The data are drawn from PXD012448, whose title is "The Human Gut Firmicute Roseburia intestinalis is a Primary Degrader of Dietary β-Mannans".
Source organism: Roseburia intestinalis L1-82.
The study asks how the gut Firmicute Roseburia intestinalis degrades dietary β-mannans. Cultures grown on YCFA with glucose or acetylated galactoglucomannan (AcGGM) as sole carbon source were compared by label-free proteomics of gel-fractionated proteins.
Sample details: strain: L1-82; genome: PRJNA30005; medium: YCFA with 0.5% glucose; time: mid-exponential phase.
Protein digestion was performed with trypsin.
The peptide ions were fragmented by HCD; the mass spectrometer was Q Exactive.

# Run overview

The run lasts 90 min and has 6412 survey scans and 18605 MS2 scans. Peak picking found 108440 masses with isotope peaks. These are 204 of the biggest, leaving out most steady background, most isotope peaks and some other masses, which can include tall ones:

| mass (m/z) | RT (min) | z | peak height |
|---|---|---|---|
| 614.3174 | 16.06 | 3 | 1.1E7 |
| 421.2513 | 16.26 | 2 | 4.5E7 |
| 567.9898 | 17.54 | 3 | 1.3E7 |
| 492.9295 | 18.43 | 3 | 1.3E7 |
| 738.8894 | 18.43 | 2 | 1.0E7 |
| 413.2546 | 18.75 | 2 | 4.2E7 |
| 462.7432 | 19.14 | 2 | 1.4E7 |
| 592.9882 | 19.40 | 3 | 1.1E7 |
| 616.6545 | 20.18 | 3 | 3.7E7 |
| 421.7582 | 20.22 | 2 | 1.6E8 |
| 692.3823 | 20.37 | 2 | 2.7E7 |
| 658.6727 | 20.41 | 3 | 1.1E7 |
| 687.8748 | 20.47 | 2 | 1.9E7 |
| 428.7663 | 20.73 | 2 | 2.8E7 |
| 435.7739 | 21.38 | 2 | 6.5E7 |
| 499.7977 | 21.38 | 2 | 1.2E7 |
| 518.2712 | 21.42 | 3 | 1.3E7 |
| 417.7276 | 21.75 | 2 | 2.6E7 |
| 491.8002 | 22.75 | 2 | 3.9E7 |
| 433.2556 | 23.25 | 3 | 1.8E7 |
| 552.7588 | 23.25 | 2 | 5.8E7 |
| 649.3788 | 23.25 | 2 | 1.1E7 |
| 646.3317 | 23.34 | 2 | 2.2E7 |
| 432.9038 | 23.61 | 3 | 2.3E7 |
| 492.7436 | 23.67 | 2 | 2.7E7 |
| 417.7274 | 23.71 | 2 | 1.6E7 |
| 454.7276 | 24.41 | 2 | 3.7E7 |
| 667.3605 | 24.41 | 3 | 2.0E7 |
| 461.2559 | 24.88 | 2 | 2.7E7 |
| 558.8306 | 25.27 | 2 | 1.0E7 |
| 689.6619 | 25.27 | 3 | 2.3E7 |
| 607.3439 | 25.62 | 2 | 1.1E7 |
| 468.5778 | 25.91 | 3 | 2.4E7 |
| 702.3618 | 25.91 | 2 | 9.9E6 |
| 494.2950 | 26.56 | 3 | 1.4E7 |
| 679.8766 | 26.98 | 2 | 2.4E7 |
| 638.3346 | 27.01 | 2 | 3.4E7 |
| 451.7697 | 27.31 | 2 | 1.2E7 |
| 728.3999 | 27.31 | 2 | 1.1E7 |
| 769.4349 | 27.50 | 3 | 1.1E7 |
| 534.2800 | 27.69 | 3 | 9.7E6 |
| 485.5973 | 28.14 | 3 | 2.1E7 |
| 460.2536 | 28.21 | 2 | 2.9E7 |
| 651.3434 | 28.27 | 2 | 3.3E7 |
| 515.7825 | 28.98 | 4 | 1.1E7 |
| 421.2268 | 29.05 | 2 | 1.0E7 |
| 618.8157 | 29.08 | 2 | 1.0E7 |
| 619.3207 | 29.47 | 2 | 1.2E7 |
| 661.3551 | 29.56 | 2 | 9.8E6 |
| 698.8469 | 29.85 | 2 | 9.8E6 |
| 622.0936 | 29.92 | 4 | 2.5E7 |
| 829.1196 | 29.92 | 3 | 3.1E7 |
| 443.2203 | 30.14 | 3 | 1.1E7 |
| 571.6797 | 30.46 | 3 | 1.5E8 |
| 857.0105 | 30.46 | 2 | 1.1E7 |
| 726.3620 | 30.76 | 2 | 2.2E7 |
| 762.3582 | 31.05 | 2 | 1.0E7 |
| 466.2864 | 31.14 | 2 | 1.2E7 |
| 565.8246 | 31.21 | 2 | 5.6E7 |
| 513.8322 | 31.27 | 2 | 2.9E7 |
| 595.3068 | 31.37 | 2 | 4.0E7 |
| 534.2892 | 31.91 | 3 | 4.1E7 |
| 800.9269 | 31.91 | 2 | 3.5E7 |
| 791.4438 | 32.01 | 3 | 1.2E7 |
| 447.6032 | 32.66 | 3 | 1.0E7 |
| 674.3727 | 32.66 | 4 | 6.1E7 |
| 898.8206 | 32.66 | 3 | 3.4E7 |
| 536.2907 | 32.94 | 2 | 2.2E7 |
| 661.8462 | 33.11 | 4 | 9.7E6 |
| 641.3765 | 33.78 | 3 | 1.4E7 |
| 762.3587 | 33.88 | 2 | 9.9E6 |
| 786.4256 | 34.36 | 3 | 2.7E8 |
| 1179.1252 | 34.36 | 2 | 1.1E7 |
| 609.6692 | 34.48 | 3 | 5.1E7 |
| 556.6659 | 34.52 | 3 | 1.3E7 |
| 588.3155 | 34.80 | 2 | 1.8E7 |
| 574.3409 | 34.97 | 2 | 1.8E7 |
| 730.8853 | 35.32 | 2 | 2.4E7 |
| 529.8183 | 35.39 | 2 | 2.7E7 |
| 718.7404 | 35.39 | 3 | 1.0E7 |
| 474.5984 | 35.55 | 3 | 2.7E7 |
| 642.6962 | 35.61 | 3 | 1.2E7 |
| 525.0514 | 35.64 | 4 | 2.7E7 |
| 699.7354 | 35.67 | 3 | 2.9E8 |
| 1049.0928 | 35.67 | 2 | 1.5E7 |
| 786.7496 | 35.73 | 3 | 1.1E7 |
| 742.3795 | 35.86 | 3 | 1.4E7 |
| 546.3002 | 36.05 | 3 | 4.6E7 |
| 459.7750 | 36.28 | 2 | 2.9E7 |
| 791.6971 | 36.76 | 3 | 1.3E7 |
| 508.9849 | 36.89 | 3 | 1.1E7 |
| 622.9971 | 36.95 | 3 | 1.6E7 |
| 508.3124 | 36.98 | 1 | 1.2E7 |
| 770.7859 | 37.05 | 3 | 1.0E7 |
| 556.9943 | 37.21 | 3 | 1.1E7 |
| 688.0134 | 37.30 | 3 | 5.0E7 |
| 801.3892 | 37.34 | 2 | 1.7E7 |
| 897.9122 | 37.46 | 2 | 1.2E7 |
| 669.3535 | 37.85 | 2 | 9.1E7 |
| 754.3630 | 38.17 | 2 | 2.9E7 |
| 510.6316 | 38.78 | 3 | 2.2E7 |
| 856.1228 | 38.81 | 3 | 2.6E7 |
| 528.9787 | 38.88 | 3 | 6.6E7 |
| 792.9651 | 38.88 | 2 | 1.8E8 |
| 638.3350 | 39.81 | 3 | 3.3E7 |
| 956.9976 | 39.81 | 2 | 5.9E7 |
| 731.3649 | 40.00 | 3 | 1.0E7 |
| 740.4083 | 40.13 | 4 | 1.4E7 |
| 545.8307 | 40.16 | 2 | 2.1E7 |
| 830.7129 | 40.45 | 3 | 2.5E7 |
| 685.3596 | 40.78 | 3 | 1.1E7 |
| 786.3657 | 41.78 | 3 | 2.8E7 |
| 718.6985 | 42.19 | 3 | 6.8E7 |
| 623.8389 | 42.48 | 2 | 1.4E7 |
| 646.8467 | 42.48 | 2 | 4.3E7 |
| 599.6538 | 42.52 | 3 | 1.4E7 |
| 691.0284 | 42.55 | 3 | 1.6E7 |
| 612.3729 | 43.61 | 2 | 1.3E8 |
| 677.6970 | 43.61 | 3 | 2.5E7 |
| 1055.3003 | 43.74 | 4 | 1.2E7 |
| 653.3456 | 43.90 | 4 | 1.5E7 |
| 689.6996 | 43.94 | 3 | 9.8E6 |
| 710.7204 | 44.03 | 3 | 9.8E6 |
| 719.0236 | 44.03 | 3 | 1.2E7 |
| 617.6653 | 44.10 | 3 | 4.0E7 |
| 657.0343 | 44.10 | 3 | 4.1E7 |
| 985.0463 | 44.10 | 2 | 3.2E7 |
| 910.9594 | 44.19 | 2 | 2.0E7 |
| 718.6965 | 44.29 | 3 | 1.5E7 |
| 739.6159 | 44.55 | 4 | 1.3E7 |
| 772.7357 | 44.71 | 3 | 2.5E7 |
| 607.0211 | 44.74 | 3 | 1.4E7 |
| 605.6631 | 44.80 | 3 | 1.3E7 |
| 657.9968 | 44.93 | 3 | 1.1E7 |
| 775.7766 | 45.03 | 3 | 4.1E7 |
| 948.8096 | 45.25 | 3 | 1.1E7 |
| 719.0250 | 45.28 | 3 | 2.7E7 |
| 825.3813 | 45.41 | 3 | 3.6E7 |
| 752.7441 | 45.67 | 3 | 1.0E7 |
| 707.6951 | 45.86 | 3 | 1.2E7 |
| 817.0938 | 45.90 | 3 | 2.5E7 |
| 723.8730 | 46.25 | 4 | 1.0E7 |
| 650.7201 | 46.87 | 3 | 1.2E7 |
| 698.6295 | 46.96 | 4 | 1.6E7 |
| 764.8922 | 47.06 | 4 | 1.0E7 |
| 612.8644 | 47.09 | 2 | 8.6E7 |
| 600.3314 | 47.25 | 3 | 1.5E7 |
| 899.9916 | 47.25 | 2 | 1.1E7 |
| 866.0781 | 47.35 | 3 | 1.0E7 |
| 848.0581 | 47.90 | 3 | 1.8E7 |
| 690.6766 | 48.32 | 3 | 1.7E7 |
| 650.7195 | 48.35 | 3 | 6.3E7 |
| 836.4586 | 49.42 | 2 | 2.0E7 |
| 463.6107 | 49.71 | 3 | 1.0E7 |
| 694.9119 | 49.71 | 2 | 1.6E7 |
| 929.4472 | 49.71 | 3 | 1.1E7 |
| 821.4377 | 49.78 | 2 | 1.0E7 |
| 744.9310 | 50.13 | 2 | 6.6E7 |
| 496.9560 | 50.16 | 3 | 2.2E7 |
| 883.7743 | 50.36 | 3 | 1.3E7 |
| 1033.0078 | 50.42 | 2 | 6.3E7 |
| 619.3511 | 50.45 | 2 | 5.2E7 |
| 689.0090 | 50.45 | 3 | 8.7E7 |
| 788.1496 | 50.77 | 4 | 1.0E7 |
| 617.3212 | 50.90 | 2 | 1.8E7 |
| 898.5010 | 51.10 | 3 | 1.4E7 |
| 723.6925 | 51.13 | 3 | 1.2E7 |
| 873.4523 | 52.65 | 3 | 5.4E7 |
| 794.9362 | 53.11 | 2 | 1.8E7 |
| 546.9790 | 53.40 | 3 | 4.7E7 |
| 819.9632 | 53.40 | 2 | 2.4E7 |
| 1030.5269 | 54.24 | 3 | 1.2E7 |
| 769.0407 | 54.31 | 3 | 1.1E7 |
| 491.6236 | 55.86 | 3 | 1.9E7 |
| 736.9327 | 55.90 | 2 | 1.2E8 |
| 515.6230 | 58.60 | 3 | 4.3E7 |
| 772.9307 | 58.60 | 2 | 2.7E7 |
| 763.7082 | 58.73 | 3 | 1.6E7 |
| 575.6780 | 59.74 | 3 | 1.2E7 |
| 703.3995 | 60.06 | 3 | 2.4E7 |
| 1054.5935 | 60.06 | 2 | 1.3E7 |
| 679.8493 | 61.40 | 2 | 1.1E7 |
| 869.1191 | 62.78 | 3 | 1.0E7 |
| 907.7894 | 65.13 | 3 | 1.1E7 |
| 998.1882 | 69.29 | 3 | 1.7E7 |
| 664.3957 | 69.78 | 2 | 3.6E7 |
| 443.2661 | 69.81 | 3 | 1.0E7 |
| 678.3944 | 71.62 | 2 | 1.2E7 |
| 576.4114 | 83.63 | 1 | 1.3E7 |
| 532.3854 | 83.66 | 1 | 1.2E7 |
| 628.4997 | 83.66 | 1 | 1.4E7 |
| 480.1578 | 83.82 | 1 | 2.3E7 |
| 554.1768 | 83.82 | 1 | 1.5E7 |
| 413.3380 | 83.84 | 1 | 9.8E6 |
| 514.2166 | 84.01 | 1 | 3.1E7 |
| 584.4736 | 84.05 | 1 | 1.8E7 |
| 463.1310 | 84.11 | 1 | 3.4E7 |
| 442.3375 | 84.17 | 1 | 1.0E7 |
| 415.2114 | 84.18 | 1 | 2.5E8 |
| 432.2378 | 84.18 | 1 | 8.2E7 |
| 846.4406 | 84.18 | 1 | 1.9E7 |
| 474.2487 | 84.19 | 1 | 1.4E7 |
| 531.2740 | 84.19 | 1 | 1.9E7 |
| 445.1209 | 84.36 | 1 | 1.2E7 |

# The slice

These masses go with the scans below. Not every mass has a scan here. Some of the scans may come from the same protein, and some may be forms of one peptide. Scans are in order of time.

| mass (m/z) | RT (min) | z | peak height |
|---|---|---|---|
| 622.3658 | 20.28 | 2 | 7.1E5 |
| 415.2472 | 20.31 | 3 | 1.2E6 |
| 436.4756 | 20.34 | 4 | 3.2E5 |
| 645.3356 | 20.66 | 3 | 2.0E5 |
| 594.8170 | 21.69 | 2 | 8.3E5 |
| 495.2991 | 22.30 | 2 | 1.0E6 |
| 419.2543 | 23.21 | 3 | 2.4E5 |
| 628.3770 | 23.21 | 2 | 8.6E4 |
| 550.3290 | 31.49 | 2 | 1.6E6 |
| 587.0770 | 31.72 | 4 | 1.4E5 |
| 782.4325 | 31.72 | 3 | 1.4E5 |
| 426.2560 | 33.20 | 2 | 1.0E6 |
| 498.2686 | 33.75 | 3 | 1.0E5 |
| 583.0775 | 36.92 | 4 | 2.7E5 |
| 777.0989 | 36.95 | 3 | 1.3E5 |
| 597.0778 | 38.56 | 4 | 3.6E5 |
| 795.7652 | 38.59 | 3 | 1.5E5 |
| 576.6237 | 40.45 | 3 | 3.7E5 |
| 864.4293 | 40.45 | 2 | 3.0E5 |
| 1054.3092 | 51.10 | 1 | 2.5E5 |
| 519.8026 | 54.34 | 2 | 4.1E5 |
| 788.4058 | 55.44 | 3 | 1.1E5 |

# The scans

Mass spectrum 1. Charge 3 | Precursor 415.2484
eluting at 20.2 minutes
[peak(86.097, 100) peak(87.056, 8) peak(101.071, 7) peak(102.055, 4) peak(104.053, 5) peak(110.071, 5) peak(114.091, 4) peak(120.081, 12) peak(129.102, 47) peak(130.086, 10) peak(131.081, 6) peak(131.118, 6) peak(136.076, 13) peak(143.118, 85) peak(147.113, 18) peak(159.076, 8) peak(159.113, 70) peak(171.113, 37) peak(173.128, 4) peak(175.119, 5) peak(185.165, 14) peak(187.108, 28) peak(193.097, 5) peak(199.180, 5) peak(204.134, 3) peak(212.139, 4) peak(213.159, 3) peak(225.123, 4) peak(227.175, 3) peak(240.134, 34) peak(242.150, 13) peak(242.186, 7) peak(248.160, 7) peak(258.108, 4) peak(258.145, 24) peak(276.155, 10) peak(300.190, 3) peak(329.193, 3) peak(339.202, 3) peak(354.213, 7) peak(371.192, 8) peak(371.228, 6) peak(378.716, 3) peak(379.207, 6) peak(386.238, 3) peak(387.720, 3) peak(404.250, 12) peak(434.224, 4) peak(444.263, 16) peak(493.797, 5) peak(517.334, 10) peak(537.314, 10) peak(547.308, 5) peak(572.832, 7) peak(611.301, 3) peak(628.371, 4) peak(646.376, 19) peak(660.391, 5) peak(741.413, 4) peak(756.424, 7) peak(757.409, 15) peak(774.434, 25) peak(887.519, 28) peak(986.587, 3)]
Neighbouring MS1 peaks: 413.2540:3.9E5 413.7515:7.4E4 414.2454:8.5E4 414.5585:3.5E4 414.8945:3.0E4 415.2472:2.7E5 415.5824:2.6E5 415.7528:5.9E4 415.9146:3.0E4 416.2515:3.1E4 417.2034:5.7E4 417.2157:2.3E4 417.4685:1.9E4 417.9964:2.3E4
Proposed sequence: VASVIQELKEK
Confidence: 99%
Annotated peaks:
  86.097 imm. L/I
  101.071 imm. Q
  102.055 imm. E
  129.102 y1-H2O
  130.086 y1-NH3
  131.081 internal-AS-CO
  143.118 a2
  147.113 y1
  159.076 internal-AS
  159.113 internal-SV-CO
  171.113 b2
  185.165 internal-VI-CO
  187.108 internal-SV
  213.159 internal-VI
  240.134 b3-H2O
  242.150 internal-IQ
  242.186 internal-LK
  258.108 internal-QE
  258.145 b3
  276.155 y2
  300.190 internal-SVI
  339.202 b4-H2O
  371.192 internal-IQE
  371.228 internal-ELK
  378.716 y6-H2O^2+
  379.207 y6-NH3^2+
  386.238 y3-H2O
  387.720 y6^2+
  404.250 y3
  444.263 y7^2+
  493.797 y8^2+
  517.334 y4
  537.314 y9^2+
  572.832 y10^2+
  628.371 y5-H2O
  646.376 y5
  756.424 y6-H2O
  757.409 y6-NH3
  774.434 y6
  887.519 y7
  986.587 y8

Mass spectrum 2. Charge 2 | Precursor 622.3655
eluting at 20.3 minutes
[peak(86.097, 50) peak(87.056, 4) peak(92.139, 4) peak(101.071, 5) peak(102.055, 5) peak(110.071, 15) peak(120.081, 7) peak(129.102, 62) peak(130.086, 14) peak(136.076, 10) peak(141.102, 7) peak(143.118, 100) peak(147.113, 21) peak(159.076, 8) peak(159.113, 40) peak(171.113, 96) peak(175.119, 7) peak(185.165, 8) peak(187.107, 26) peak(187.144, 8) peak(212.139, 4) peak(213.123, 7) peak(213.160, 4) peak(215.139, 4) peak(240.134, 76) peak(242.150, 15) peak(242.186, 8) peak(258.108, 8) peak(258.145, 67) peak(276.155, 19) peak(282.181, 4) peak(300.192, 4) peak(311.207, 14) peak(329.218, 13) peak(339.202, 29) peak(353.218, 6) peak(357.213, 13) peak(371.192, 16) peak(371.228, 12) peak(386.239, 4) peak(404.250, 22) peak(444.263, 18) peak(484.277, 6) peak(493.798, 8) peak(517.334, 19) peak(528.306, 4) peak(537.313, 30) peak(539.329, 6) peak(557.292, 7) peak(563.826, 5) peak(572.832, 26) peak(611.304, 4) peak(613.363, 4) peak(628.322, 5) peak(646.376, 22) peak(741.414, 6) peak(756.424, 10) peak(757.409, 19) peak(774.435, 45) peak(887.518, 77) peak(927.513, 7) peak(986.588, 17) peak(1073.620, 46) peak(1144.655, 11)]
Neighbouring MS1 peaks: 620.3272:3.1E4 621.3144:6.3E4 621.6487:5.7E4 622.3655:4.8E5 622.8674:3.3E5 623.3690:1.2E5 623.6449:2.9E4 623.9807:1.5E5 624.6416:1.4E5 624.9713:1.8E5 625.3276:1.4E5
Same neutral mass as scan 1, in a different charge state and at about the same time. Shared peaks include that scan's y5, y6, y7, y7^2+, y8, y8^2+, y9^2+ and y10^2+.
Proposed sequence: VASVIQELKEK
Confidence: 99%
Annotated peaks:
  86.097 imm. L/I
  101.071 imm. Q
  102.055 imm. E
  129.102 y1-H2O
  130.086 y1-NH3
  143.118 a2
  147.113 y1
  159.076 internal-AS
  159.113 internal-SV-CO
  171.113 b2
  185.165 internal-VI-CO
  187.107 internal-SV
  213.160 internal-VI
  240.134 b3-H2O
  242.150 internal-IQ
  242.186 internal-LK
  258.108 internal-QE
  258.145 b3
  276.155 y2
  282.181 internal-SVI-H2O
  300.192 internal-SVI
  329.218 a4
  339.202 b4-H2O
  353.218 internal-ELK-H2O
  357.213 b4
  371.192 internal-IQE
  371.228 internal-ELK
  386.239 y3-H2O
  404.250 y3
  444.263 y7^2+
  484.277 internal-IQEL
  493.798 y8^2+
  517.334 y4
  528.306 y9-H2O^2+
  537.313 y9^2+
  563.826 y10-H2O^2+
  572.832 y10^2+
  613.363 p-H2O^2+
  646.376 y5
  756.424 y6-H2O
  757.409 y6-NH3
  774.435 y6
  887.518 y7
  986.588 y8
  1073.620 y9
  1144.655 y10

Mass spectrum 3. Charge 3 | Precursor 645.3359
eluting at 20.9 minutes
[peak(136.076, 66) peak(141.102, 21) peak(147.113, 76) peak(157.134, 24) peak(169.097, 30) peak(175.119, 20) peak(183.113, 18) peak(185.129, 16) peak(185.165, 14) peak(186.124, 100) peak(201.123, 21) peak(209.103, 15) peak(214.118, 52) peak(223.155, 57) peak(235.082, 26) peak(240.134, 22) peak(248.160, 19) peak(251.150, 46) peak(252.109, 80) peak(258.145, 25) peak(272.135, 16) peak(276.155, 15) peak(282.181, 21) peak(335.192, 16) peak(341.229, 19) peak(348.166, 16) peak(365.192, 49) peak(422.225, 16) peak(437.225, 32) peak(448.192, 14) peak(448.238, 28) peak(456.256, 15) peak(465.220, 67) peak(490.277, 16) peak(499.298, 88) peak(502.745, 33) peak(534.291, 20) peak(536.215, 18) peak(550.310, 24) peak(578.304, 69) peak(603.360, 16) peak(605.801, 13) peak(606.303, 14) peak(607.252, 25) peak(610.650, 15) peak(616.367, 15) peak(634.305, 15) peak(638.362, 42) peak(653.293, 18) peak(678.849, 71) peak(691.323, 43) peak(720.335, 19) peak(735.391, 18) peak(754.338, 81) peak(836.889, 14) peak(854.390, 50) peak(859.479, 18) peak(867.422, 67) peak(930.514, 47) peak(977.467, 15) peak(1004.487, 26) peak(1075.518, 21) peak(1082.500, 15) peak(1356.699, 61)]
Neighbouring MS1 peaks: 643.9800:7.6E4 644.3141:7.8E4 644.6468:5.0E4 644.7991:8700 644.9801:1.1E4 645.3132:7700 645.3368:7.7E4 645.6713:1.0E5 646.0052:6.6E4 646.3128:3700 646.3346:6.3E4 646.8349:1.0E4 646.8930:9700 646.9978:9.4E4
Proposed sequence: NVNHIPALAHLTC[+57.0215]ASSTK
Confidence: 99%
Annotated peaks:
  141.102 internal-PA-CO
  147.113 y1
  157.134 internal-AL-CO
  169.097 internal-PA
  185.129 internal-AL
  186.124 a2
  209.103 internal-AH
  214.118 b2
  223.155 internal-HI-CO
  248.160 y2
  251.150 internal-HI
  252.109 internal-NH
  282.181 internal-IPA
  335.192 y3
  365.192 internal-NHI
  422.225 y4
  437.225 a4
  448.192 b4-NH3
  465.220 b4
  490.277 internal-PALAH
  502.745 y9^2+
  534.291 b10^2+
  550.310 a5
  578.304 b5
  603.360 internal-PALAHL
  653.293 y6
  678.849 y13^2+
  735.391 y14^2+
  754.338 y7
  859.479 b8
  867.422 y8
  930.514 b9
  1004.487 y9
  1075.518 y10
  1356.699 y13

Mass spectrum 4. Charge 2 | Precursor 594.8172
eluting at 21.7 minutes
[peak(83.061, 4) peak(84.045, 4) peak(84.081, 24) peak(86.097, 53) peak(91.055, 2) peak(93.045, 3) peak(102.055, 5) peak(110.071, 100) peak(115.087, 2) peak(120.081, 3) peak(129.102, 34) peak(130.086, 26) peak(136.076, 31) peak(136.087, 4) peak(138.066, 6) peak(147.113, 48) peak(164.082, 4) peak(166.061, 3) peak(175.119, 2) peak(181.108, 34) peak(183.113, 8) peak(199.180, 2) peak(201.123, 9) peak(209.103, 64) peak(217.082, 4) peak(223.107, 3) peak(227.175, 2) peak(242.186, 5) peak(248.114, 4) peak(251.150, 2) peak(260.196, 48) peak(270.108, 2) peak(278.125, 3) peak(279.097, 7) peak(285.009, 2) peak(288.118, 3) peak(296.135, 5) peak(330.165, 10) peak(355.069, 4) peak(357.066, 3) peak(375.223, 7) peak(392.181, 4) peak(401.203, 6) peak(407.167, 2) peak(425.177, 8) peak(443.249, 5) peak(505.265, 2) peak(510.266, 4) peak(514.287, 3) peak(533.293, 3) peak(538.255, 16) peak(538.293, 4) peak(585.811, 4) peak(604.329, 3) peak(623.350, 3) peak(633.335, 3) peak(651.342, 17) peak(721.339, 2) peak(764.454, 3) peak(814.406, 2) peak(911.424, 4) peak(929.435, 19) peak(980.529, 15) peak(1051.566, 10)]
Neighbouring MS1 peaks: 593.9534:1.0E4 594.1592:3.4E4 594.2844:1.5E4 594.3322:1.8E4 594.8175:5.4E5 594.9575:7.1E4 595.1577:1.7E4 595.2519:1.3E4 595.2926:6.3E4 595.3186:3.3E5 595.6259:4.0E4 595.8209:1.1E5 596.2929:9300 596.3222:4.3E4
Proposed sequence: HASELIYDIK
Confidence: 99%
Annotated peaks:
  84.045 imm. E-H2O
  84.081 imm. K-NH3
  86.097 imm. L/I
  102.055 imm. E
  110.071 imm. H
  129.102 y1-H2O
  130.086 y1-NH3
  136.076 imm. Y
  147.113 y1
  181.108 a2
  199.180 internal-LI-CO
  209.103 b2
  217.082 internal-SE
  227.175 internal-LI
  242.186 y2-H2O
  260.196 y2
  270.108 internal-ASE-H2O
  278.125 b3-H2O
  279.097 internal-YD
  288.118 internal-ASE
  296.135 b3
  330.165 internal-SEL
  375.223 y3
  392.181 internal-IYD
  401.203 internal-ASEL
  407.167 b4-H2O
  425.177 b4
  443.249 internal-SELI
  505.265 internal-LIYD
  510.266 a5
  538.255 b5
  585.811 p-H2O^2+
  623.350 a6
  633.335 b6-H2O
  651.342 b6
  764.454 y6
  814.406 b7
  911.424 b8-H2O
  929.435 b8
  980.529 y8
  1051.566 y9

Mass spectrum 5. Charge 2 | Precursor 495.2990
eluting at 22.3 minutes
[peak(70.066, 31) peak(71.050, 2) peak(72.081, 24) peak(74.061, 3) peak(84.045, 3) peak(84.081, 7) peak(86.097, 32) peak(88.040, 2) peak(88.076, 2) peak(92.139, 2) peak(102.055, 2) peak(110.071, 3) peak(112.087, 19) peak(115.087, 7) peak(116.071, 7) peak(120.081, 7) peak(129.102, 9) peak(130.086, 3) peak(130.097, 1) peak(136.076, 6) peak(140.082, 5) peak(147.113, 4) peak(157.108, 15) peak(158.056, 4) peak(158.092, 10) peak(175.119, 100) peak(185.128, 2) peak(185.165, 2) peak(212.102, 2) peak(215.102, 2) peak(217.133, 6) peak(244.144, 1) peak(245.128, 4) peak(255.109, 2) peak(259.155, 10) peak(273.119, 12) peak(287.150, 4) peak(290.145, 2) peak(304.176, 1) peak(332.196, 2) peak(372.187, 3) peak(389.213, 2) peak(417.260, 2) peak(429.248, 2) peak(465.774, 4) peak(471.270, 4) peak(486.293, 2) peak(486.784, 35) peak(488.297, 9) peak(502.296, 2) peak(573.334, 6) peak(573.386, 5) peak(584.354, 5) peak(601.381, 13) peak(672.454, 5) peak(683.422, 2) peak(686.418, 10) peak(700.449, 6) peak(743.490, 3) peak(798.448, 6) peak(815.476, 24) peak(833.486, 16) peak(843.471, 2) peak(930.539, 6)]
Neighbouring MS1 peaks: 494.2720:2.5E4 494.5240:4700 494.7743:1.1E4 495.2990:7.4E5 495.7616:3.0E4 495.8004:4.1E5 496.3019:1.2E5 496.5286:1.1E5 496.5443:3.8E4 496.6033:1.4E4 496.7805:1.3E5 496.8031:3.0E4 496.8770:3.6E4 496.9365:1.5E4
Proposed sequence: RFLAIVDR
Confidence: 99%
Annotated peaks:
  72.081 imm. V
  86.097 imm. L/I
  88.040 imm. D
  112.087 imm. R-NH3
  120.081 imm. F
  157.108 y1-H2O
  158.092 y1-NH3
  175.119 y1
  185.128 internal-LA
  215.102 internal-VD
  273.119 y2-NH3
  287.150 b2-NH3
  290.145 y2
  304.176 b2
  332.196 internal-FLA
  372.187 y3-NH3
  389.213 y3
  417.260 b3
  471.270 b4-NH3
  486.293 p-H2O^2+
  486.784 p-NH3^2+
  488.297 b4
  502.296 y4
  573.334 y5
  573.386 a5
  584.354 b5-NH3
  601.381 b5
  672.454 a6
  683.422 b6-NH3
  686.418 y6
  700.449 b6
  798.448 b7-NH3
  815.476 b7
  833.486 y7

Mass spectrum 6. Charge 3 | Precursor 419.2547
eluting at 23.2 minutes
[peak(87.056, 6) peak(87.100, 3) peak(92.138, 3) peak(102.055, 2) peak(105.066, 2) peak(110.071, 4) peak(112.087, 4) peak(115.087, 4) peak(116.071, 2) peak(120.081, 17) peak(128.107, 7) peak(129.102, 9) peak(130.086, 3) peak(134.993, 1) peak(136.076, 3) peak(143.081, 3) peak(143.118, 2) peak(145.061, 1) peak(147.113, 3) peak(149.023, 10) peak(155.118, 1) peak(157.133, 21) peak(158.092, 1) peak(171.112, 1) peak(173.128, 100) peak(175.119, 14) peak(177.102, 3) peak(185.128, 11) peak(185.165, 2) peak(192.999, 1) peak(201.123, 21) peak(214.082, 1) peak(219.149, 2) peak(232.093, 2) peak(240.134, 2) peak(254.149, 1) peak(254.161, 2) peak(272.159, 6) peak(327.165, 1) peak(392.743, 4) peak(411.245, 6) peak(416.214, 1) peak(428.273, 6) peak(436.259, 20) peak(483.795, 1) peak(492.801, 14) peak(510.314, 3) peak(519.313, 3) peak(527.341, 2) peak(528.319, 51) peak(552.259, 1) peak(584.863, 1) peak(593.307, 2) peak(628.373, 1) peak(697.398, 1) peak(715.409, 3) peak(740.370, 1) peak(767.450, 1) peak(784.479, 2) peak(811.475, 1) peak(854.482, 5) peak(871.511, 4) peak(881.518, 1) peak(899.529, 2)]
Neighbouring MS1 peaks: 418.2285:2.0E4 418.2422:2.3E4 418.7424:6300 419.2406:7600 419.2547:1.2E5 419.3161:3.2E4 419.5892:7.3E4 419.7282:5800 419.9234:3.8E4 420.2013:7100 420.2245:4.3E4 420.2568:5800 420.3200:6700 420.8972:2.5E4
Proposed sequence: SIALSGSLVPRR
Confidence: 99%
Annotated peaks:
  112.087 imm. R-NH3
  145.061 internal-SG
  157.133 internal-IA-CO
  158.092 y1-NH3
  173.128 a2
  175.119 y1
  185.128 internal-IA
  201.123 b2
  214.082 internal-SGS-H2O
  232.093 internal-SGS
  254.149 b3-H2O
  254.161 internal-PR
  272.159 b3
  392.743 y7^2+
  411.245 y3-NH3
  428.273 y3
  436.259 y8^2+
  483.795 y9-H2O^2+
  492.801 y9^2+
  510.314 y4-NH3
  519.313 y10-H2O^2+
  527.341 y4
  528.319 y10^2+
  584.863 y11^2+
  628.373 p^2+
  767.450 y7-NH3
  784.479 y7
  854.482 y8-NH3
  871.511 y8

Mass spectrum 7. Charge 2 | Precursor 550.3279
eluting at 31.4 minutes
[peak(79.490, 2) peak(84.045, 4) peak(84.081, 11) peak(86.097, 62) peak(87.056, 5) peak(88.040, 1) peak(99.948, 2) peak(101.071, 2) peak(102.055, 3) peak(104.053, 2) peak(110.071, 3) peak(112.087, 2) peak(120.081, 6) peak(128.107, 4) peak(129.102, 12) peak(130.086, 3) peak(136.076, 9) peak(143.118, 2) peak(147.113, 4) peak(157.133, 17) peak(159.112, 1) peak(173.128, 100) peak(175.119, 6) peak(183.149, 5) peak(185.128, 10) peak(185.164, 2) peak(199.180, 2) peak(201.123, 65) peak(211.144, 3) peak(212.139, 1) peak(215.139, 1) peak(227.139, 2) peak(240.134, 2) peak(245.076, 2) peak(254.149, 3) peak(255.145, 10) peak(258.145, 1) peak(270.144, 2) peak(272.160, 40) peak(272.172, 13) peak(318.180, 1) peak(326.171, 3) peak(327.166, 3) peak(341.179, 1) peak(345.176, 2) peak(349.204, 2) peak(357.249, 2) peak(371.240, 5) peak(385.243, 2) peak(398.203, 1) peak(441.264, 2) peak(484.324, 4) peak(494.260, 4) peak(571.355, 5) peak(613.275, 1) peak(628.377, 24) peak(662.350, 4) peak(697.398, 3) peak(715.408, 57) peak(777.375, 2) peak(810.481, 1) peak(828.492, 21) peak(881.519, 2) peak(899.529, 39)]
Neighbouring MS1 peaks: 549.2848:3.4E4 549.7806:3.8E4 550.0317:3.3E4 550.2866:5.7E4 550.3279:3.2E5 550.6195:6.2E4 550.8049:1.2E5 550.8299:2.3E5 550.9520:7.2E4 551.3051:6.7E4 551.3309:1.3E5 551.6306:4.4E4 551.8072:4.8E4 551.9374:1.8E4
Compared with scan 6, the neutral mass is about 156.10 Da lighter. Recurring here: that scan's b2, b3 and y1. Shifted by that mass: scan 6's y3 to 272.172 (y2 here), y4 to 371.240 (y3 here), y7 to 628.377 (y6 here), y8 to 715.408 (y7 here).
Proposed sequence: SIALSGSLVPR
Confidence: 99%
Annotated peaks:
  86.097 imm. L/I
  112.087 imm. R-NH3
  157.133 internal-IA-CO
  173.128 a2
  175.119 y1
  185.128 internal-IA
  201.123 b2
  240.134 internal-LSG-H2O
  254.149 b3-H2O
  255.145 y2-NH3
  258.145 internal-LSG
  272.160 b3
  272.172 y2
  345.176 internal-LSGS
  349.204 y7-H2O^2+
  357.249 a4
  371.240 y3
  385.243 b4
  441.264 y9-H2O^2+
  484.324 y4
  571.355 y5
  628.377 y6
  697.398 y7-H2O
  715.408 y7
  881.519 y9-H2O
  899.529 y9

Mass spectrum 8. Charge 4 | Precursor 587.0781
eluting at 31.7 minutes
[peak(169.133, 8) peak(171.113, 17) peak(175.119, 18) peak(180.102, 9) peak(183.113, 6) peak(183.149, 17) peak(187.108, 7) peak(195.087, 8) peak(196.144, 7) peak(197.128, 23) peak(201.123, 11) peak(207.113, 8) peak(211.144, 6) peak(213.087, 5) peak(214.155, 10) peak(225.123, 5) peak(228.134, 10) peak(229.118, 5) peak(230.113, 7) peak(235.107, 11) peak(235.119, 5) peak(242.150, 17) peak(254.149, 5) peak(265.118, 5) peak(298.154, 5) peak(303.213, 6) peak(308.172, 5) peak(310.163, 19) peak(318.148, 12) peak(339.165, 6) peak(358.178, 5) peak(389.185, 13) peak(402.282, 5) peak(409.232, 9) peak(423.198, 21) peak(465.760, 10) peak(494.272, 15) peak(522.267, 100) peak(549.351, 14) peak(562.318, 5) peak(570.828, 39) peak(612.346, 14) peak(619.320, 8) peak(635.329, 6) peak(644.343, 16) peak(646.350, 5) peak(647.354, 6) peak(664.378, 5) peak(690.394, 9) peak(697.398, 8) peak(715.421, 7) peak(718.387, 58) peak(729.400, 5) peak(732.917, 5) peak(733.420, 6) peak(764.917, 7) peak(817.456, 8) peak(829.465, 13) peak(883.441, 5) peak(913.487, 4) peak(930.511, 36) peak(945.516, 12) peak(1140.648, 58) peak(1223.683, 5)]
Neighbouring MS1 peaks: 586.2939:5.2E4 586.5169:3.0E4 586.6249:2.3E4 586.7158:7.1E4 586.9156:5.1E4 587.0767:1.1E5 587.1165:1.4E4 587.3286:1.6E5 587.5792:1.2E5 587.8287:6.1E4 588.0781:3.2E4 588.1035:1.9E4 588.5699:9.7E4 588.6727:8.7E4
Proposed sequence: HGIDVPVVAGIM[+15.9949]PITNANQVKR
Confidence: 99%
Annotated peaks:
  169.133 internal-VP-CO
  171.113 internal-GI
  175.119 y1
  183.149 internal-PI-CO
  195.087 b2
  197.128 internal-VP
  201.123 internal-ID-CO
  211.144 internal-PI
  228.134 internal-QV
  229.118 internal-ID
  242.150 internal-AGI
  303.213 y2
  308.172 b3
  310.163 b6^2+
  318.148 internal-GIM[+15.9949]
  358.178 internal-IM[+15.9949]P
  389.185 internal-AGIM[+15.9949]
  402.282 y3
  409.232 b8^2+
  423.198 b4
  465.760 y8^2+
  494.272 a5
  522.267 b5
  562.318 y10-NH3^2+
  570.828 y10^2+
  612.346 y11-CH4SO^2+
  619.320 b6
  644.343 y11^2+
  690.394 a7
  697.398 y13-CH4SO^2+
  715.421 y6
  718.387 b7
  729.400 y13^2+
  732.917 y14-CH4SO^2+
  733.420 y14-CH4SO^2+ 13C
  764.917 y14^2+
  817.456 b8
  829.465 y7
  913.487 y8-NH3
  930.511 y8
  945.516 b10
  1140.648 y10
  1223.683 y11-CH4SO

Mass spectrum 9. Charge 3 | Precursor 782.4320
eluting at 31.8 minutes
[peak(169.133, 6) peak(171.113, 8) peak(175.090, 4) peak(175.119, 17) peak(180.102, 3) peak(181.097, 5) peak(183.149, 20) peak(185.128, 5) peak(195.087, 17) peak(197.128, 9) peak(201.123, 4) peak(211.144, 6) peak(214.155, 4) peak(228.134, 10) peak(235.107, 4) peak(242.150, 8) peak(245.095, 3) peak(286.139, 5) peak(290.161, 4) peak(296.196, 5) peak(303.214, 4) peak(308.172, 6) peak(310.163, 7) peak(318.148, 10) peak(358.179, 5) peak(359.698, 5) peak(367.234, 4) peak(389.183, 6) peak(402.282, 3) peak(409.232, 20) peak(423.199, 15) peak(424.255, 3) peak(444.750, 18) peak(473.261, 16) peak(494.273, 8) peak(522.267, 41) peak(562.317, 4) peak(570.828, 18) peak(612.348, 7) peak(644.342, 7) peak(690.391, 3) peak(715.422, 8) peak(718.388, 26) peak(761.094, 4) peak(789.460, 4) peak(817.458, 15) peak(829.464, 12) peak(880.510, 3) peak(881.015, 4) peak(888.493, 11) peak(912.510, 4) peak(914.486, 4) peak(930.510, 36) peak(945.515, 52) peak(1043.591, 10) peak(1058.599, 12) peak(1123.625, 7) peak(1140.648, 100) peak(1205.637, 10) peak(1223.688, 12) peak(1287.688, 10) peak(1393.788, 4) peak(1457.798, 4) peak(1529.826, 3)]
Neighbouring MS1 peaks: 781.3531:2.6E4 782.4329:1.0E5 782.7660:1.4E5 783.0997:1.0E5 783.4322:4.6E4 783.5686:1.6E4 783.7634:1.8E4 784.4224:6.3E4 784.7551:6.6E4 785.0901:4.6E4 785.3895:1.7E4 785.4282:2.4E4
Same neutral mass as scan 8, at another charge and at about the same time. Recurring here: scan 8's y2, y3, y6, y7, y8, y10, y10^2+ and y11^2+.
Proposed sequence: HGIDVPVVAGIM[+15.9949]PITNANQVKR
Confidence: 99%
Annotated peaks:
  169.133 internal-VP-CO
  171.113 internal-GI
  175.119 y1
  183.149 internal-PI-CO
  195.087 b2
  197.128 internal-VP
  211.144 internal-PI
  228.134 internal-QV
  242.150 internal-AGI
  245.095 internal-M[+15.9949]P
  286.139 internal-GID
  290.161 b3-H2O
  296.196 internal-VPV
  303.214 y2
  308.172 b3
  310.163 b6^2+
  318.148 internal-GIM[+15.9949]
  358.179 internal-IM[+15.9949]P
  359.698 b7^2+
  367.234 internal-PVVA
  389.183 internal-AGIM[+15.9949]
  402.282 y3
  409.232 b8^2+
  423.199 b4
  424.255 internal-PVVAG
  444.750 b9^2+
  473.261 b10^2+
  494.273 a5
  522.267 b5
  562.317 y10-NH3^2+
  570.828 y10^2+
  612.348 y11-CH4SO^2+
  644.342 y11^2+
  690.391 a7
  715.422 y6
  718.388 b7
  761.094 p-CH4SO^3+
  789.460 a8
  817.458 b8
  829.464 y7
  880.510 y17-CH4SO^2+
  881.015 y17-CH4SO^2+ 13C
  888.493 b9
  912.510 y17^2+
  930.510 y8
  945.515 b10
  1043.591 y9
  1058.599 b11
  1123.625 y10-NH3
  1140.648 y10
  1205.637 b12
  1223.688 y11-CH4SO
  1287.688 y11
  1393.788 y13-CH4SO
  1457.798 y13

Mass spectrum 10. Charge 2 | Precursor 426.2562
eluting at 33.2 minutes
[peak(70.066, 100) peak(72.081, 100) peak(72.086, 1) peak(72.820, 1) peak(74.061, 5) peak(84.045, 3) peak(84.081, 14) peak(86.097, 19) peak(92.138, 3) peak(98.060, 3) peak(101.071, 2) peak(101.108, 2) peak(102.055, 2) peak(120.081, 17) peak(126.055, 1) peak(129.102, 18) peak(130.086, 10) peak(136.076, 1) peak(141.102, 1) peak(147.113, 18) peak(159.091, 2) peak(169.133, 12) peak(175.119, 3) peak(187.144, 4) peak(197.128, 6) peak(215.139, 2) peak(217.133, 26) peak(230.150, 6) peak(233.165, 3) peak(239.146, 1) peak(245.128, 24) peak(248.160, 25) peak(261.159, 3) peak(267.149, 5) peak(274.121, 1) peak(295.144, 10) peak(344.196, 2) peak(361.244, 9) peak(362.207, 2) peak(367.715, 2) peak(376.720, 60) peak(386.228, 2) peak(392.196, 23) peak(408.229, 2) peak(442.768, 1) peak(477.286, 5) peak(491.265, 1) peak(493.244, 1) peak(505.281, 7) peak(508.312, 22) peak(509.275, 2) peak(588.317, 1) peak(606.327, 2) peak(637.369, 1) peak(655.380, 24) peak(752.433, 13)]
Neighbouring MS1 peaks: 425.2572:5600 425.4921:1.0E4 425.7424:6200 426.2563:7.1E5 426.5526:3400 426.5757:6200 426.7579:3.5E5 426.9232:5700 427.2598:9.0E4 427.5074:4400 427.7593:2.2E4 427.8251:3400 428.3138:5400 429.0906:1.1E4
Proposed sequence: VPFFITK
Confidence: 99%
Annotated peaks:
  70.066 imm. P
  72.081 imm. V
  74.061 imm. T
  84.081 imm. K-NH3
  86.097 imm. L/I
  101.108 imm. K
  120.081 imm. F
  129.102 y1-H2O
  130.086 y1-NH3
  147.113 y1
  169.133 a2
  187.144 internal-IT-CO
  197.128 b2
  215.139 internal-IT
  217.133 internal-PF-CO
  230.150 y2-H2O
  233.165 internal-FI-CO
  245.128 internal-PF
  248.160 y2
  261.159 internal-FI
  267.149 internal-FF-CO
  295.144 internal-FF
  344.196 b3
  361.244 y3
  362.207 internal-FIT
  367.715 y6-H2O^2+
  376.720 y6^2+
  392.196 internal-PFF
  408.229 internal-FFI
  491.265 b4
  505.281 internal-PFFI
  508.312 y4
  509.275 internal-FFIT
  606.327 internal-PFFIT
  637.369 y5-H2O
  655.380 y5
  752.433 y6

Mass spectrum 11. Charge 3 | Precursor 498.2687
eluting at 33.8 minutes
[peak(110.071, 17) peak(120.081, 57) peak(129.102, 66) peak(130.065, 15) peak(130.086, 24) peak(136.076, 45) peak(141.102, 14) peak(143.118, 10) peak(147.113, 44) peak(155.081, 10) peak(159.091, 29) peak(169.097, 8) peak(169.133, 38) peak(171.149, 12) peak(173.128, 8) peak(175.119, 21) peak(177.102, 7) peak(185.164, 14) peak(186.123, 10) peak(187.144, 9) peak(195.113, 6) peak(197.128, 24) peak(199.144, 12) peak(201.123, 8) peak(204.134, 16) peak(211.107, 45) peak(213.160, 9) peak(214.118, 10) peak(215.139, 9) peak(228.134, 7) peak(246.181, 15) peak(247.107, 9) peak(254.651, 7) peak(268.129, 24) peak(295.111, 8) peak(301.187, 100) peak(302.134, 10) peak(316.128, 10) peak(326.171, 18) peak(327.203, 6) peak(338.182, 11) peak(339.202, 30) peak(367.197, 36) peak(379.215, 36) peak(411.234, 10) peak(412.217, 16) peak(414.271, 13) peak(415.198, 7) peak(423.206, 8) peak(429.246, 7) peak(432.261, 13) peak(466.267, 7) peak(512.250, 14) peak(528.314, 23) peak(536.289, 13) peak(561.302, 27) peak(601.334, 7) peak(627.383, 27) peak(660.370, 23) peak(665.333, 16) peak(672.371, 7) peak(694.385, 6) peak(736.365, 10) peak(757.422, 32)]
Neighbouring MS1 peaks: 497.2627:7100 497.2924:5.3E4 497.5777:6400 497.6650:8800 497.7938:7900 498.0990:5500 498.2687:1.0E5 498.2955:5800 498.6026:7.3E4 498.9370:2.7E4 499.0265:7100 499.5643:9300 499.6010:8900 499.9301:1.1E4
Proposed sequence: KM[+15.9949]FLEAPVEWVK
Confidence: 99%
Annotated peaks:
  120.081 imm. F
  129.102 y1-H2O
  130.086 y1-NH3
  147.113 y1
  159.091 imm. W
  246.181 y2
  326.171 internal-PVE
  379.215 y6^2+
  415.198 internal-VEW
  423.206 b3
  432.261 y3
  512.250 internal-PVEW
  536.289 b4
  561.302 y4
  601.334 b5-CH4SO
  660.370 y5
  665.333 b5
  672.371 b6-CH4SO
  736.365 b6
  757.422 y6

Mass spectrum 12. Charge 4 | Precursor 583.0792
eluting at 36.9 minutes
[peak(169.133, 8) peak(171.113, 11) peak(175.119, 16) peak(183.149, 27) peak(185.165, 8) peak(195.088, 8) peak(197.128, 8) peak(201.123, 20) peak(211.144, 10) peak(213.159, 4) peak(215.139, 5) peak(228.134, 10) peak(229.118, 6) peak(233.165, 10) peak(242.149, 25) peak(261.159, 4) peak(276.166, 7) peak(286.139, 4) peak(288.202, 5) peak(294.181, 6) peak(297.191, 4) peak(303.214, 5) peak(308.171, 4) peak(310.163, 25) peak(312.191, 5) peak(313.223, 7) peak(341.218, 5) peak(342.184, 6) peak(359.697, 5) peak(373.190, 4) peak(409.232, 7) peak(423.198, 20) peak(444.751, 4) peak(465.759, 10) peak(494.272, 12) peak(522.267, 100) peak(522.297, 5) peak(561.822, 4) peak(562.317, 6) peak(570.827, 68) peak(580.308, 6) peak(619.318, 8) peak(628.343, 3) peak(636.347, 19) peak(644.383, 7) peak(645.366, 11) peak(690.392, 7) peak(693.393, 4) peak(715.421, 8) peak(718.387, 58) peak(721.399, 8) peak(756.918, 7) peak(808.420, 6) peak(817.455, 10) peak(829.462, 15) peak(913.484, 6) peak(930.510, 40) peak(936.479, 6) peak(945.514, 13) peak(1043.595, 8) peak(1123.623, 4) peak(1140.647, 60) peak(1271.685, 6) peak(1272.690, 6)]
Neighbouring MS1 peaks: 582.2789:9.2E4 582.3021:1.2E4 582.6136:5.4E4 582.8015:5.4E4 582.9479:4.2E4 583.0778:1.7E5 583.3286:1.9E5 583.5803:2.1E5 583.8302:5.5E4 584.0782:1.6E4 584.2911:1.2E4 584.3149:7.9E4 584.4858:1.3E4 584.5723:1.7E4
Relative to scan 9, the neutral mass is about 15.99 Da lighter. Shared peaks include scan 9's y1, y2, y6, y7, y8, y9, y10 and y10^2+. Moved by the same mass, divided by the ion's charge: that scan's y11 to 1271.685, y11^2+ to 636.347.
Proposed sequence: HGIDVPVVAGIMPITNANQVKR
Confidence: 99%
Annotated peaks:
  169.133 internal-VP-CO
  171.113 internal-GI
  175.119 y1
  183.149 internal-PI-CO
  195.088 b2
  197.128 internal-VP
  201.123 internal-ID-CO
  211.144 internal-PI
  215.139 internal-IT
  228.134 internal-QV
  229.118 internal-ID
  242.149 internal-AGI
  286.139 internal-GID
  294.181 internal-PIT-H2O
  303.214 y2
  308.171 b3
  310.163 b6^2+
  312.191 internal-PIT
  341.218 internal-VAGI
  342.184 internal-IMP
  359.697 b7^2+
  373.190 internal-AGIM
  409.232 b8^2+
  423.198 b4
  444.751 b9^2+
  465.759 y8^2+
  494.272 a5
  522.267 b5
  522.297 y9^2+
  561.822 y10-H2O^2+
  562.317 y10-NH3^2+
  570.827 y10^2+
  619.318 b6
  636.347 y11^2+
  644.383 y5
  690.392 a7
  715.421 y6
  718.387 b7
  721.399 y13^2+
  756.918 y14^2+
  817.455 b8
  829.462 y7
  913.484 y8-NH3
  930.510 y8
  945.514 b10
  1043.595 y9
  1123.623 y10-NH3
  1140.647 y10
  1271.685 y11
  1272.690 y11 13C

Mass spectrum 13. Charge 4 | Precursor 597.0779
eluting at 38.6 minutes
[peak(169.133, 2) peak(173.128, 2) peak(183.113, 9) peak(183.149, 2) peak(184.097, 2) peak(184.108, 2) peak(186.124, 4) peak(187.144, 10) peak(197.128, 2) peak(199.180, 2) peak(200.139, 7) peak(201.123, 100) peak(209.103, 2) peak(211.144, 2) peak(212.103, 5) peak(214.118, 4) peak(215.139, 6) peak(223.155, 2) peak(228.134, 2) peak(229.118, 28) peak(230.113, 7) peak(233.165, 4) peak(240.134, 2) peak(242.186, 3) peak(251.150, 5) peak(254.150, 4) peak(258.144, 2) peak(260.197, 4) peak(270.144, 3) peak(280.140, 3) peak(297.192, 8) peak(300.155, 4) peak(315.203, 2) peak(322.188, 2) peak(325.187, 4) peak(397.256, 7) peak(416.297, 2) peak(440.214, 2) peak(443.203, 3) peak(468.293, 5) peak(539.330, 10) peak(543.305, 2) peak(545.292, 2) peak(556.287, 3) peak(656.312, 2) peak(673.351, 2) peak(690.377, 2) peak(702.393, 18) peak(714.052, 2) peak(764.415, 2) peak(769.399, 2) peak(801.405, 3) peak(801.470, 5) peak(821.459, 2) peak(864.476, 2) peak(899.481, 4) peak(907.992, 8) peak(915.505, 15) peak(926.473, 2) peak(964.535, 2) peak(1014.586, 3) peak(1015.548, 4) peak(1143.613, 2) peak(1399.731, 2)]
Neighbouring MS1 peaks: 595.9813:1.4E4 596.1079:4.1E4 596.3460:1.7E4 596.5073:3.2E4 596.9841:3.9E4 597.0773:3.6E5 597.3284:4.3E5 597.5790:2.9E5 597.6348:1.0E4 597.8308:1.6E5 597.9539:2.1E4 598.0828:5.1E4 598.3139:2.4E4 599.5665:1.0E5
Proposed sequence: DLAGTISSLKEQQVNVYAAHLK
Confidence: 99%
Annotated peaks:
  186.124 internal-VN-CO
  187.144 internal-TI-CO
  197.128 internal-TI-H2O
  200.139 internal-QV-CO
  201.123 a2
  209.103 internal-AH
  212.103 internal-AGT-H2O
  214.118 internal-VN
  215.139 internal-TI
  223.155 internal-HL-CO
  228.134 internal-QV
  229.118 b2
  230.113 internal-AGT
  240.134 internal-KE-H2O
  242.186 y2-H2O
  251.150 internal-HL
  258.144 internal-KE
  260.197 y2
  280.140 internal-AAH
  300.155 b3
  322.188 internal-AHL
  397.256 y3
  440.214 b5-H2O
  443.203 internal-YAAH
  468.293 y4
  539.330 y5
  702.393 y6
  764.415 y13^2+
  864.476 y15^2+
  899.481 y16-NH3^2+
  907.992 y16^2+
  915.505 y8
  964.535 y17^2+
  1399.731 y12

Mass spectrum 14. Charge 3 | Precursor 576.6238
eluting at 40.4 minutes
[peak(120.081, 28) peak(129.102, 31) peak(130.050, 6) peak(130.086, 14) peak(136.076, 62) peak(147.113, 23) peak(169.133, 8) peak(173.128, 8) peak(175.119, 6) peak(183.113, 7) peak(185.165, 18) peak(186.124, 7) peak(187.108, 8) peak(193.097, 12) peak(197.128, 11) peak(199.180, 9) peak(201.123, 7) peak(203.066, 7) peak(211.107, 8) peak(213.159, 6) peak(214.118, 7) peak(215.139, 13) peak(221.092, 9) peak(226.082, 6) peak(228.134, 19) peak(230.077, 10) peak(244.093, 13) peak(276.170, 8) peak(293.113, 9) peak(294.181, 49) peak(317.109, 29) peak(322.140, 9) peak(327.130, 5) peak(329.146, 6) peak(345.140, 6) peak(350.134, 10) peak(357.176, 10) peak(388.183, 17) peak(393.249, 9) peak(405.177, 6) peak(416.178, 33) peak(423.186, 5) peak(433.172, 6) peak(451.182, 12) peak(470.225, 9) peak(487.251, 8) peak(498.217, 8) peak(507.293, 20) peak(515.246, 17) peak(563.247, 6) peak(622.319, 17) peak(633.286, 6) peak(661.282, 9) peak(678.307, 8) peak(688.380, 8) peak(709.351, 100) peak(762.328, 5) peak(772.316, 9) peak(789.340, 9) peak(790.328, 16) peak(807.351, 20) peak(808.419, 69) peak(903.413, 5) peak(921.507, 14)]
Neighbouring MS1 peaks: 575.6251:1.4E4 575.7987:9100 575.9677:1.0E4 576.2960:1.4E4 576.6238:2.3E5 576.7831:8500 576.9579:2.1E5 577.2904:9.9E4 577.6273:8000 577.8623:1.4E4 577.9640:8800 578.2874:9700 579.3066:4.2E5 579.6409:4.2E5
Proposed sequence: LNETGYEIVSDNVFK
Confidence: 99%
Annotated peaks:
  120.081 imm. F
  129.102 y1-H2O
  130.086 y1-NH3
  136.076 imm. Y
  147.113 y1
  185.165 internal-IV-CO
  186.124 internal-NV-CO
  187.108 internal-VS
  193.097 internal-GY-CO
  197.128 y3^2+
  203.066 internal-SD
  211.107 b2-NH3
  213.159 internal-IV
  214.118 internal-NV
  221.092 internal-GY
  226.082 internal-NE-H2O
  228.134 b2
  230.077 internal-DN
  244.093 internal-NE
  276.170 y2-H2O
  293.113 internal-YE
  294.181 y2
  317.109 internal-SDN
  322.140 internal-TGY
  327.130 internal-NET-H2O
  329.146 internal-DNV
  345.140 internal-NET
  350.134 internal-GYE
  357.176 b3
  393.249 y3
  416.178 internal-VSDN
  451.182 internal-ETGY
  487.251 a5
  498.217 b5-NH3
  507.293 y4
  515.246 b5
  622.319 y5
  661.282 b6-NH3
  678.307 b6
  709.351 y6
  789.340 b7-H2O
  790.328 b7-NH3
  807.351 b7
  808.419 y7
  903.413 b8-NH3
  921.507 y8

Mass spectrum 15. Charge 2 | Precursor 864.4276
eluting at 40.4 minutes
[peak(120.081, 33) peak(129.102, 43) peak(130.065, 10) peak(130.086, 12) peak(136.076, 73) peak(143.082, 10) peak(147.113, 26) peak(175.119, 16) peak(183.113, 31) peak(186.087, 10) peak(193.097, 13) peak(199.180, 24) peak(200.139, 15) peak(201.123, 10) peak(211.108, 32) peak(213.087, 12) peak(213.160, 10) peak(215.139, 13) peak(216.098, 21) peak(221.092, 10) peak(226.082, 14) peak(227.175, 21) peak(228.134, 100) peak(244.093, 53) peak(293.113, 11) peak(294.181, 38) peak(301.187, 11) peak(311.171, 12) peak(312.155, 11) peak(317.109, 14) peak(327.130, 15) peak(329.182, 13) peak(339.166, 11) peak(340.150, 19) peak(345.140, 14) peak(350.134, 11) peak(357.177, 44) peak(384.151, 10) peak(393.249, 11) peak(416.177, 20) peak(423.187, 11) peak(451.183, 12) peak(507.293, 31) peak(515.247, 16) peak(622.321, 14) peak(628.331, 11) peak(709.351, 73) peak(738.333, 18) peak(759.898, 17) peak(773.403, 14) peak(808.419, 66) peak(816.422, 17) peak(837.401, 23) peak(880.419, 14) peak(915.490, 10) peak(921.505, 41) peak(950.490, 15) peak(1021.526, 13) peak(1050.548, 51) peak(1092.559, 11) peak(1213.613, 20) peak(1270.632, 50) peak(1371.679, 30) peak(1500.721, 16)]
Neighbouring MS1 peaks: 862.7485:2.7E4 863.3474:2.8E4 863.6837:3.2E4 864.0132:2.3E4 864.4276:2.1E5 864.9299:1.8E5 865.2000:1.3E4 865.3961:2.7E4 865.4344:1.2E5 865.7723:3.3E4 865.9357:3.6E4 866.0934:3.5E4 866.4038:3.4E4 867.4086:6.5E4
The same neutral mass as scan 14, at another charge and at about the same time. Recurring here: scan 14's y1, y2, y3, y4, y5, y6, y7 and y8.
Proposed sequence: LNETGYEIVSDNVFK
Confidence: 99%
Annotated peaks:
  120.081 imm. F
  129.102 y1-H2O
  130.086 y1-NH3
  136.076 imm. Y
  147.113 y1
  193.097 internal-GY-CO
  200.139 a2
  211.108 b2-NH3
  213.160 internal-IV
  216.098 internal-NE-CO
  221.092 internal-GY
  226.082 internal-NE-H2O
  228.134 b2
  244.093 internal-NE
  293.113 internal-YE
  294.181 y2
  317.109 internal-SDN
  327.130 internal-NET-H2O
  329.182 a3
  339.166 b3-H2O
  340.150 b3-NH3
  345.140 internal-NET
  350.134 internal-GYE
  357.177 b3
  393.249 y3
  416.177 internal-VSDN
  451.183 internal-ETGY
  507.293 y4
  515.247 b5
  622.321 y5
  709.351 y6
  808.419 y7
  921.505 y8
  1050.548 y9
  1213.613 y10
  1270.632 y11
  1371.679 y12
  1500.721 y13

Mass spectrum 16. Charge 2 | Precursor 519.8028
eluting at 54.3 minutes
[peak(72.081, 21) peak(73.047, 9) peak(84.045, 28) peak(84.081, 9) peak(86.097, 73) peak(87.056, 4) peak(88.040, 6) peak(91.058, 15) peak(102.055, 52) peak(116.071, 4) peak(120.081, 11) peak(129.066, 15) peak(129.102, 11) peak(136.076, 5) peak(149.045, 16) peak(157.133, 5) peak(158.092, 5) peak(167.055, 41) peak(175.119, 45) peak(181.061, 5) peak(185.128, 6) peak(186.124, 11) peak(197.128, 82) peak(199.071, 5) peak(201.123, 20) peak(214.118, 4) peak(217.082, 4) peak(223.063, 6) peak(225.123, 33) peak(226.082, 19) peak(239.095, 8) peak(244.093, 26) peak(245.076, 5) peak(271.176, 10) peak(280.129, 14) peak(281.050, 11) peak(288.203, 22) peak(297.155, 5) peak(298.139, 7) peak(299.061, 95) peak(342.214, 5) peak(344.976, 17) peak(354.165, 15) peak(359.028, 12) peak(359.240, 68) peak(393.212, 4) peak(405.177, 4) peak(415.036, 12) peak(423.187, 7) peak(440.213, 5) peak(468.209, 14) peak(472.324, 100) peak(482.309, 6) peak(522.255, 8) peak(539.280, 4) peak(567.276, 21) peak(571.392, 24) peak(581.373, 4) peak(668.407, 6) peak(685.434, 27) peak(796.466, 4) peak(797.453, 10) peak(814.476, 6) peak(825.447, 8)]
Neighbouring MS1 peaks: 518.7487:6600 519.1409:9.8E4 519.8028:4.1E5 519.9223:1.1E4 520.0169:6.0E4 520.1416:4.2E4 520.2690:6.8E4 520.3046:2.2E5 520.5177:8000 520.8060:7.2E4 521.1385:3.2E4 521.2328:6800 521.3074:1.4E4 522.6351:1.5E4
Proposed sequence: [-17.0265]-QIENVLALR
Confidence: 99%
Annotated peaks:
  72.081 imm. V
  84.045 a1
  86.097 imm. L/I
  87.056 imm. N
  102.055 imm. E
  157.133 internal-LA-CO
  158.092 y1-NH3
  175.119 y1
  185.128 internal-LA
  186.124 internal-NV-CO
  197.128 a2
  214.118 internal-NV
  225.123 b2
  226.082 internal-EN-H2O
  244.093 internal-EN
  271.176 y2-NH3
  288.203 y2
  342.214 y3-NH3
  354.165 b3
  359.240 y3
  440.213 a4
  468.209 b4
  472.324 y4
  539.280 a5
  567.276 b5
  571.392 y5
  668.407 y6-NH3
  685.434 y6
  796.466 y7-H2O
  797.453 y7-NH3
  814.476 y7

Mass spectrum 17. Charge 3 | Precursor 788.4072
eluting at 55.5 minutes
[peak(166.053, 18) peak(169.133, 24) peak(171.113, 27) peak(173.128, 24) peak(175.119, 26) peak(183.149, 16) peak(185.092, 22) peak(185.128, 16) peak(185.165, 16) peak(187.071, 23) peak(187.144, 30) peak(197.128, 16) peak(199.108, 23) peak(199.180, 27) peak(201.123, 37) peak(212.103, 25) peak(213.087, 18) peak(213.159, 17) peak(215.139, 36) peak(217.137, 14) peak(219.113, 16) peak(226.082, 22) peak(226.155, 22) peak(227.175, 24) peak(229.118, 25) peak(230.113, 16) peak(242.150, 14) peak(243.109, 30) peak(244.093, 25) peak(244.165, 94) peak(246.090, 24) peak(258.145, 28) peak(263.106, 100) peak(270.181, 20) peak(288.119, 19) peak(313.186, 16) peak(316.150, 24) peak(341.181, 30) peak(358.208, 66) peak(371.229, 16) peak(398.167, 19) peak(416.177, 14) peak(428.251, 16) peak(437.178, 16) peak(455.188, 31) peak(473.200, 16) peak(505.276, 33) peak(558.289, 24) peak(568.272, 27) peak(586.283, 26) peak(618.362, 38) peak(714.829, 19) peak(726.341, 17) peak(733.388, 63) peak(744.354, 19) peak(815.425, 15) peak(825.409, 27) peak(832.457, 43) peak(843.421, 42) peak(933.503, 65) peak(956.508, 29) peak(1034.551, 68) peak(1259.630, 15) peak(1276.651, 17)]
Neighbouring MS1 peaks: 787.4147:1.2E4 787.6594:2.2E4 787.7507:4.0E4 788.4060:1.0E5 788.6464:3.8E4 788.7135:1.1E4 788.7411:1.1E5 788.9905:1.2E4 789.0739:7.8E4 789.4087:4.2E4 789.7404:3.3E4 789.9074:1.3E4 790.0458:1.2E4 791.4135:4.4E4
Proposed sequence: TGEGAGITGVIMNQTTVDLFNPK
Confidence: 99%
Annotated peaks:
  171.113 internal-GI
  173.128 internal-TV-CO
  185.165 internal-VI-CO
  187.071 internal-GE
  187.144 internal-IT-CO
  197.128 internal-IT-H2O
  201.123 internal-TV
  212.103 internal-NP
  213.159 internal-VI
  215.139 internal-IT
  226.082 internal-GEG-H2O
  226.155 y2-H2O
  229.118 internal-DL
  230.113 internal-QT
  242.150 internal-AGI
  243.109 internal-NQ
  244.093 internal-GEG
  244.165 y2
  246.090 internal-MN
  258.145 internal-TGV
  270.181 internal-GVI
  288.119 b3
  316.150 internal-TVD
  341.181 y3-NH3
  358.208 y3
  371.229 internal-ITGV
  398.167 b5-H2O
  416.177 b5
  455.188 b6-H2O
  473.200 b6
  505.276 y4
  558.289 a7
  568.272 b7-H2O
  586.283 b7
  618.362 y5
  726.341 b9-H2O
  733.388 y6
  744.354 b9
  815.425 y7-NH3
  825.409 b10-H2O
  832.457 y7
  843.421 b10
  933.503 y8
  956.508 b11
  1034.551 y9
  1259.630 y11-NH3
  1276.651 y11

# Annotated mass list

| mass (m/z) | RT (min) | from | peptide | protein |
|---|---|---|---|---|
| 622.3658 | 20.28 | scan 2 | VASVIQELKEK | metF |
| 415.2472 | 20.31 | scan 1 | VASVIQELKEK | metF |
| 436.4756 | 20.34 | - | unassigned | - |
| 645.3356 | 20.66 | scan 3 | NVNHIPALAHLTC[+57.0215]ASSTK | metF |
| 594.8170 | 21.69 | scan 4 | HASELIYDIK | metF |
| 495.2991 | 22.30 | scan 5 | RFLAIVDR | metF |
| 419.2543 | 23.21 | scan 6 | SIALSGSLVPRR | metF |
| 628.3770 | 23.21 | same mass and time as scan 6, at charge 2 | SIALSGSLVPRR | metF |
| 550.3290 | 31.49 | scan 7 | SIALSGSLVPR | metF |
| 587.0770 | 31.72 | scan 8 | HGIDVPVVAGIM[+15.9949]PITNANQVKR | metF |
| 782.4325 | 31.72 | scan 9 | HGIDVPVVAGIM[+15.9949]PITNANQVKR | metF |
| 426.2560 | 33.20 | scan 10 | VPFFITK | RNA methyltransferase, TrmH family (C7G6D1) |
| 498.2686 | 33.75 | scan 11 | KM[+15.9949]FLEAPVEWVK | RNA methyltransferase, TrmH family (C7G6D1) |
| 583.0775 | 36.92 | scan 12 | HGIDVPVVAGIMPITNANQVKR | metF |
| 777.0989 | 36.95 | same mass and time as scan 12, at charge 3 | HGIDVPVVAGIMPITNANQVKR | metF |
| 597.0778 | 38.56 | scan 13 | DLAGTISSLKEQQVNVYAAHLK | RNA methyltransferase, TrmH family (C7G6D1) |
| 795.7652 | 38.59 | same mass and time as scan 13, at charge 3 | DLAGTISSLKEQQVNVYAAHLK | RNA methyltransferase, TrmH family (C7G6D1) |
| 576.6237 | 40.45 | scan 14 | LNETGYEIVSDNVFK | RNA methyltransferase, TrmH family (C7G6D1) |
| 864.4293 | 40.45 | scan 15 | LNETGYEIVSDNVFK | RNA methyltransferase, TrmH family (C7G6D1) |
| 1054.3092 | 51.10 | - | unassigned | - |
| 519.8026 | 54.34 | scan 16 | [-17.0265]-QIENVLALR | metF |
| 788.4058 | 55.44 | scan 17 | TGEGAGITGVIMNQTTVDLFNPK | RNA methyltransferase, TrmH family (C7G6D1) |

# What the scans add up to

- Scans 1, 2, 3, 4, 5, 6, 7, 8, 9, 12 and 16: 8 peptides of Methylenetetrahydrofolate reductase (metF, C7GI33). These scans cover residues 68-85, 88-107, 124-133 and 194-234 of its 290 residues.
- Scans 10, 11, 13, 14, 15 and 17: 5 peptides of RNA methyltransferase, TrmH family (RIL182_01124, C7G6D1). These scans cover residues 35-46, 87-101, 152-174 and 186-214 of its 281 residues.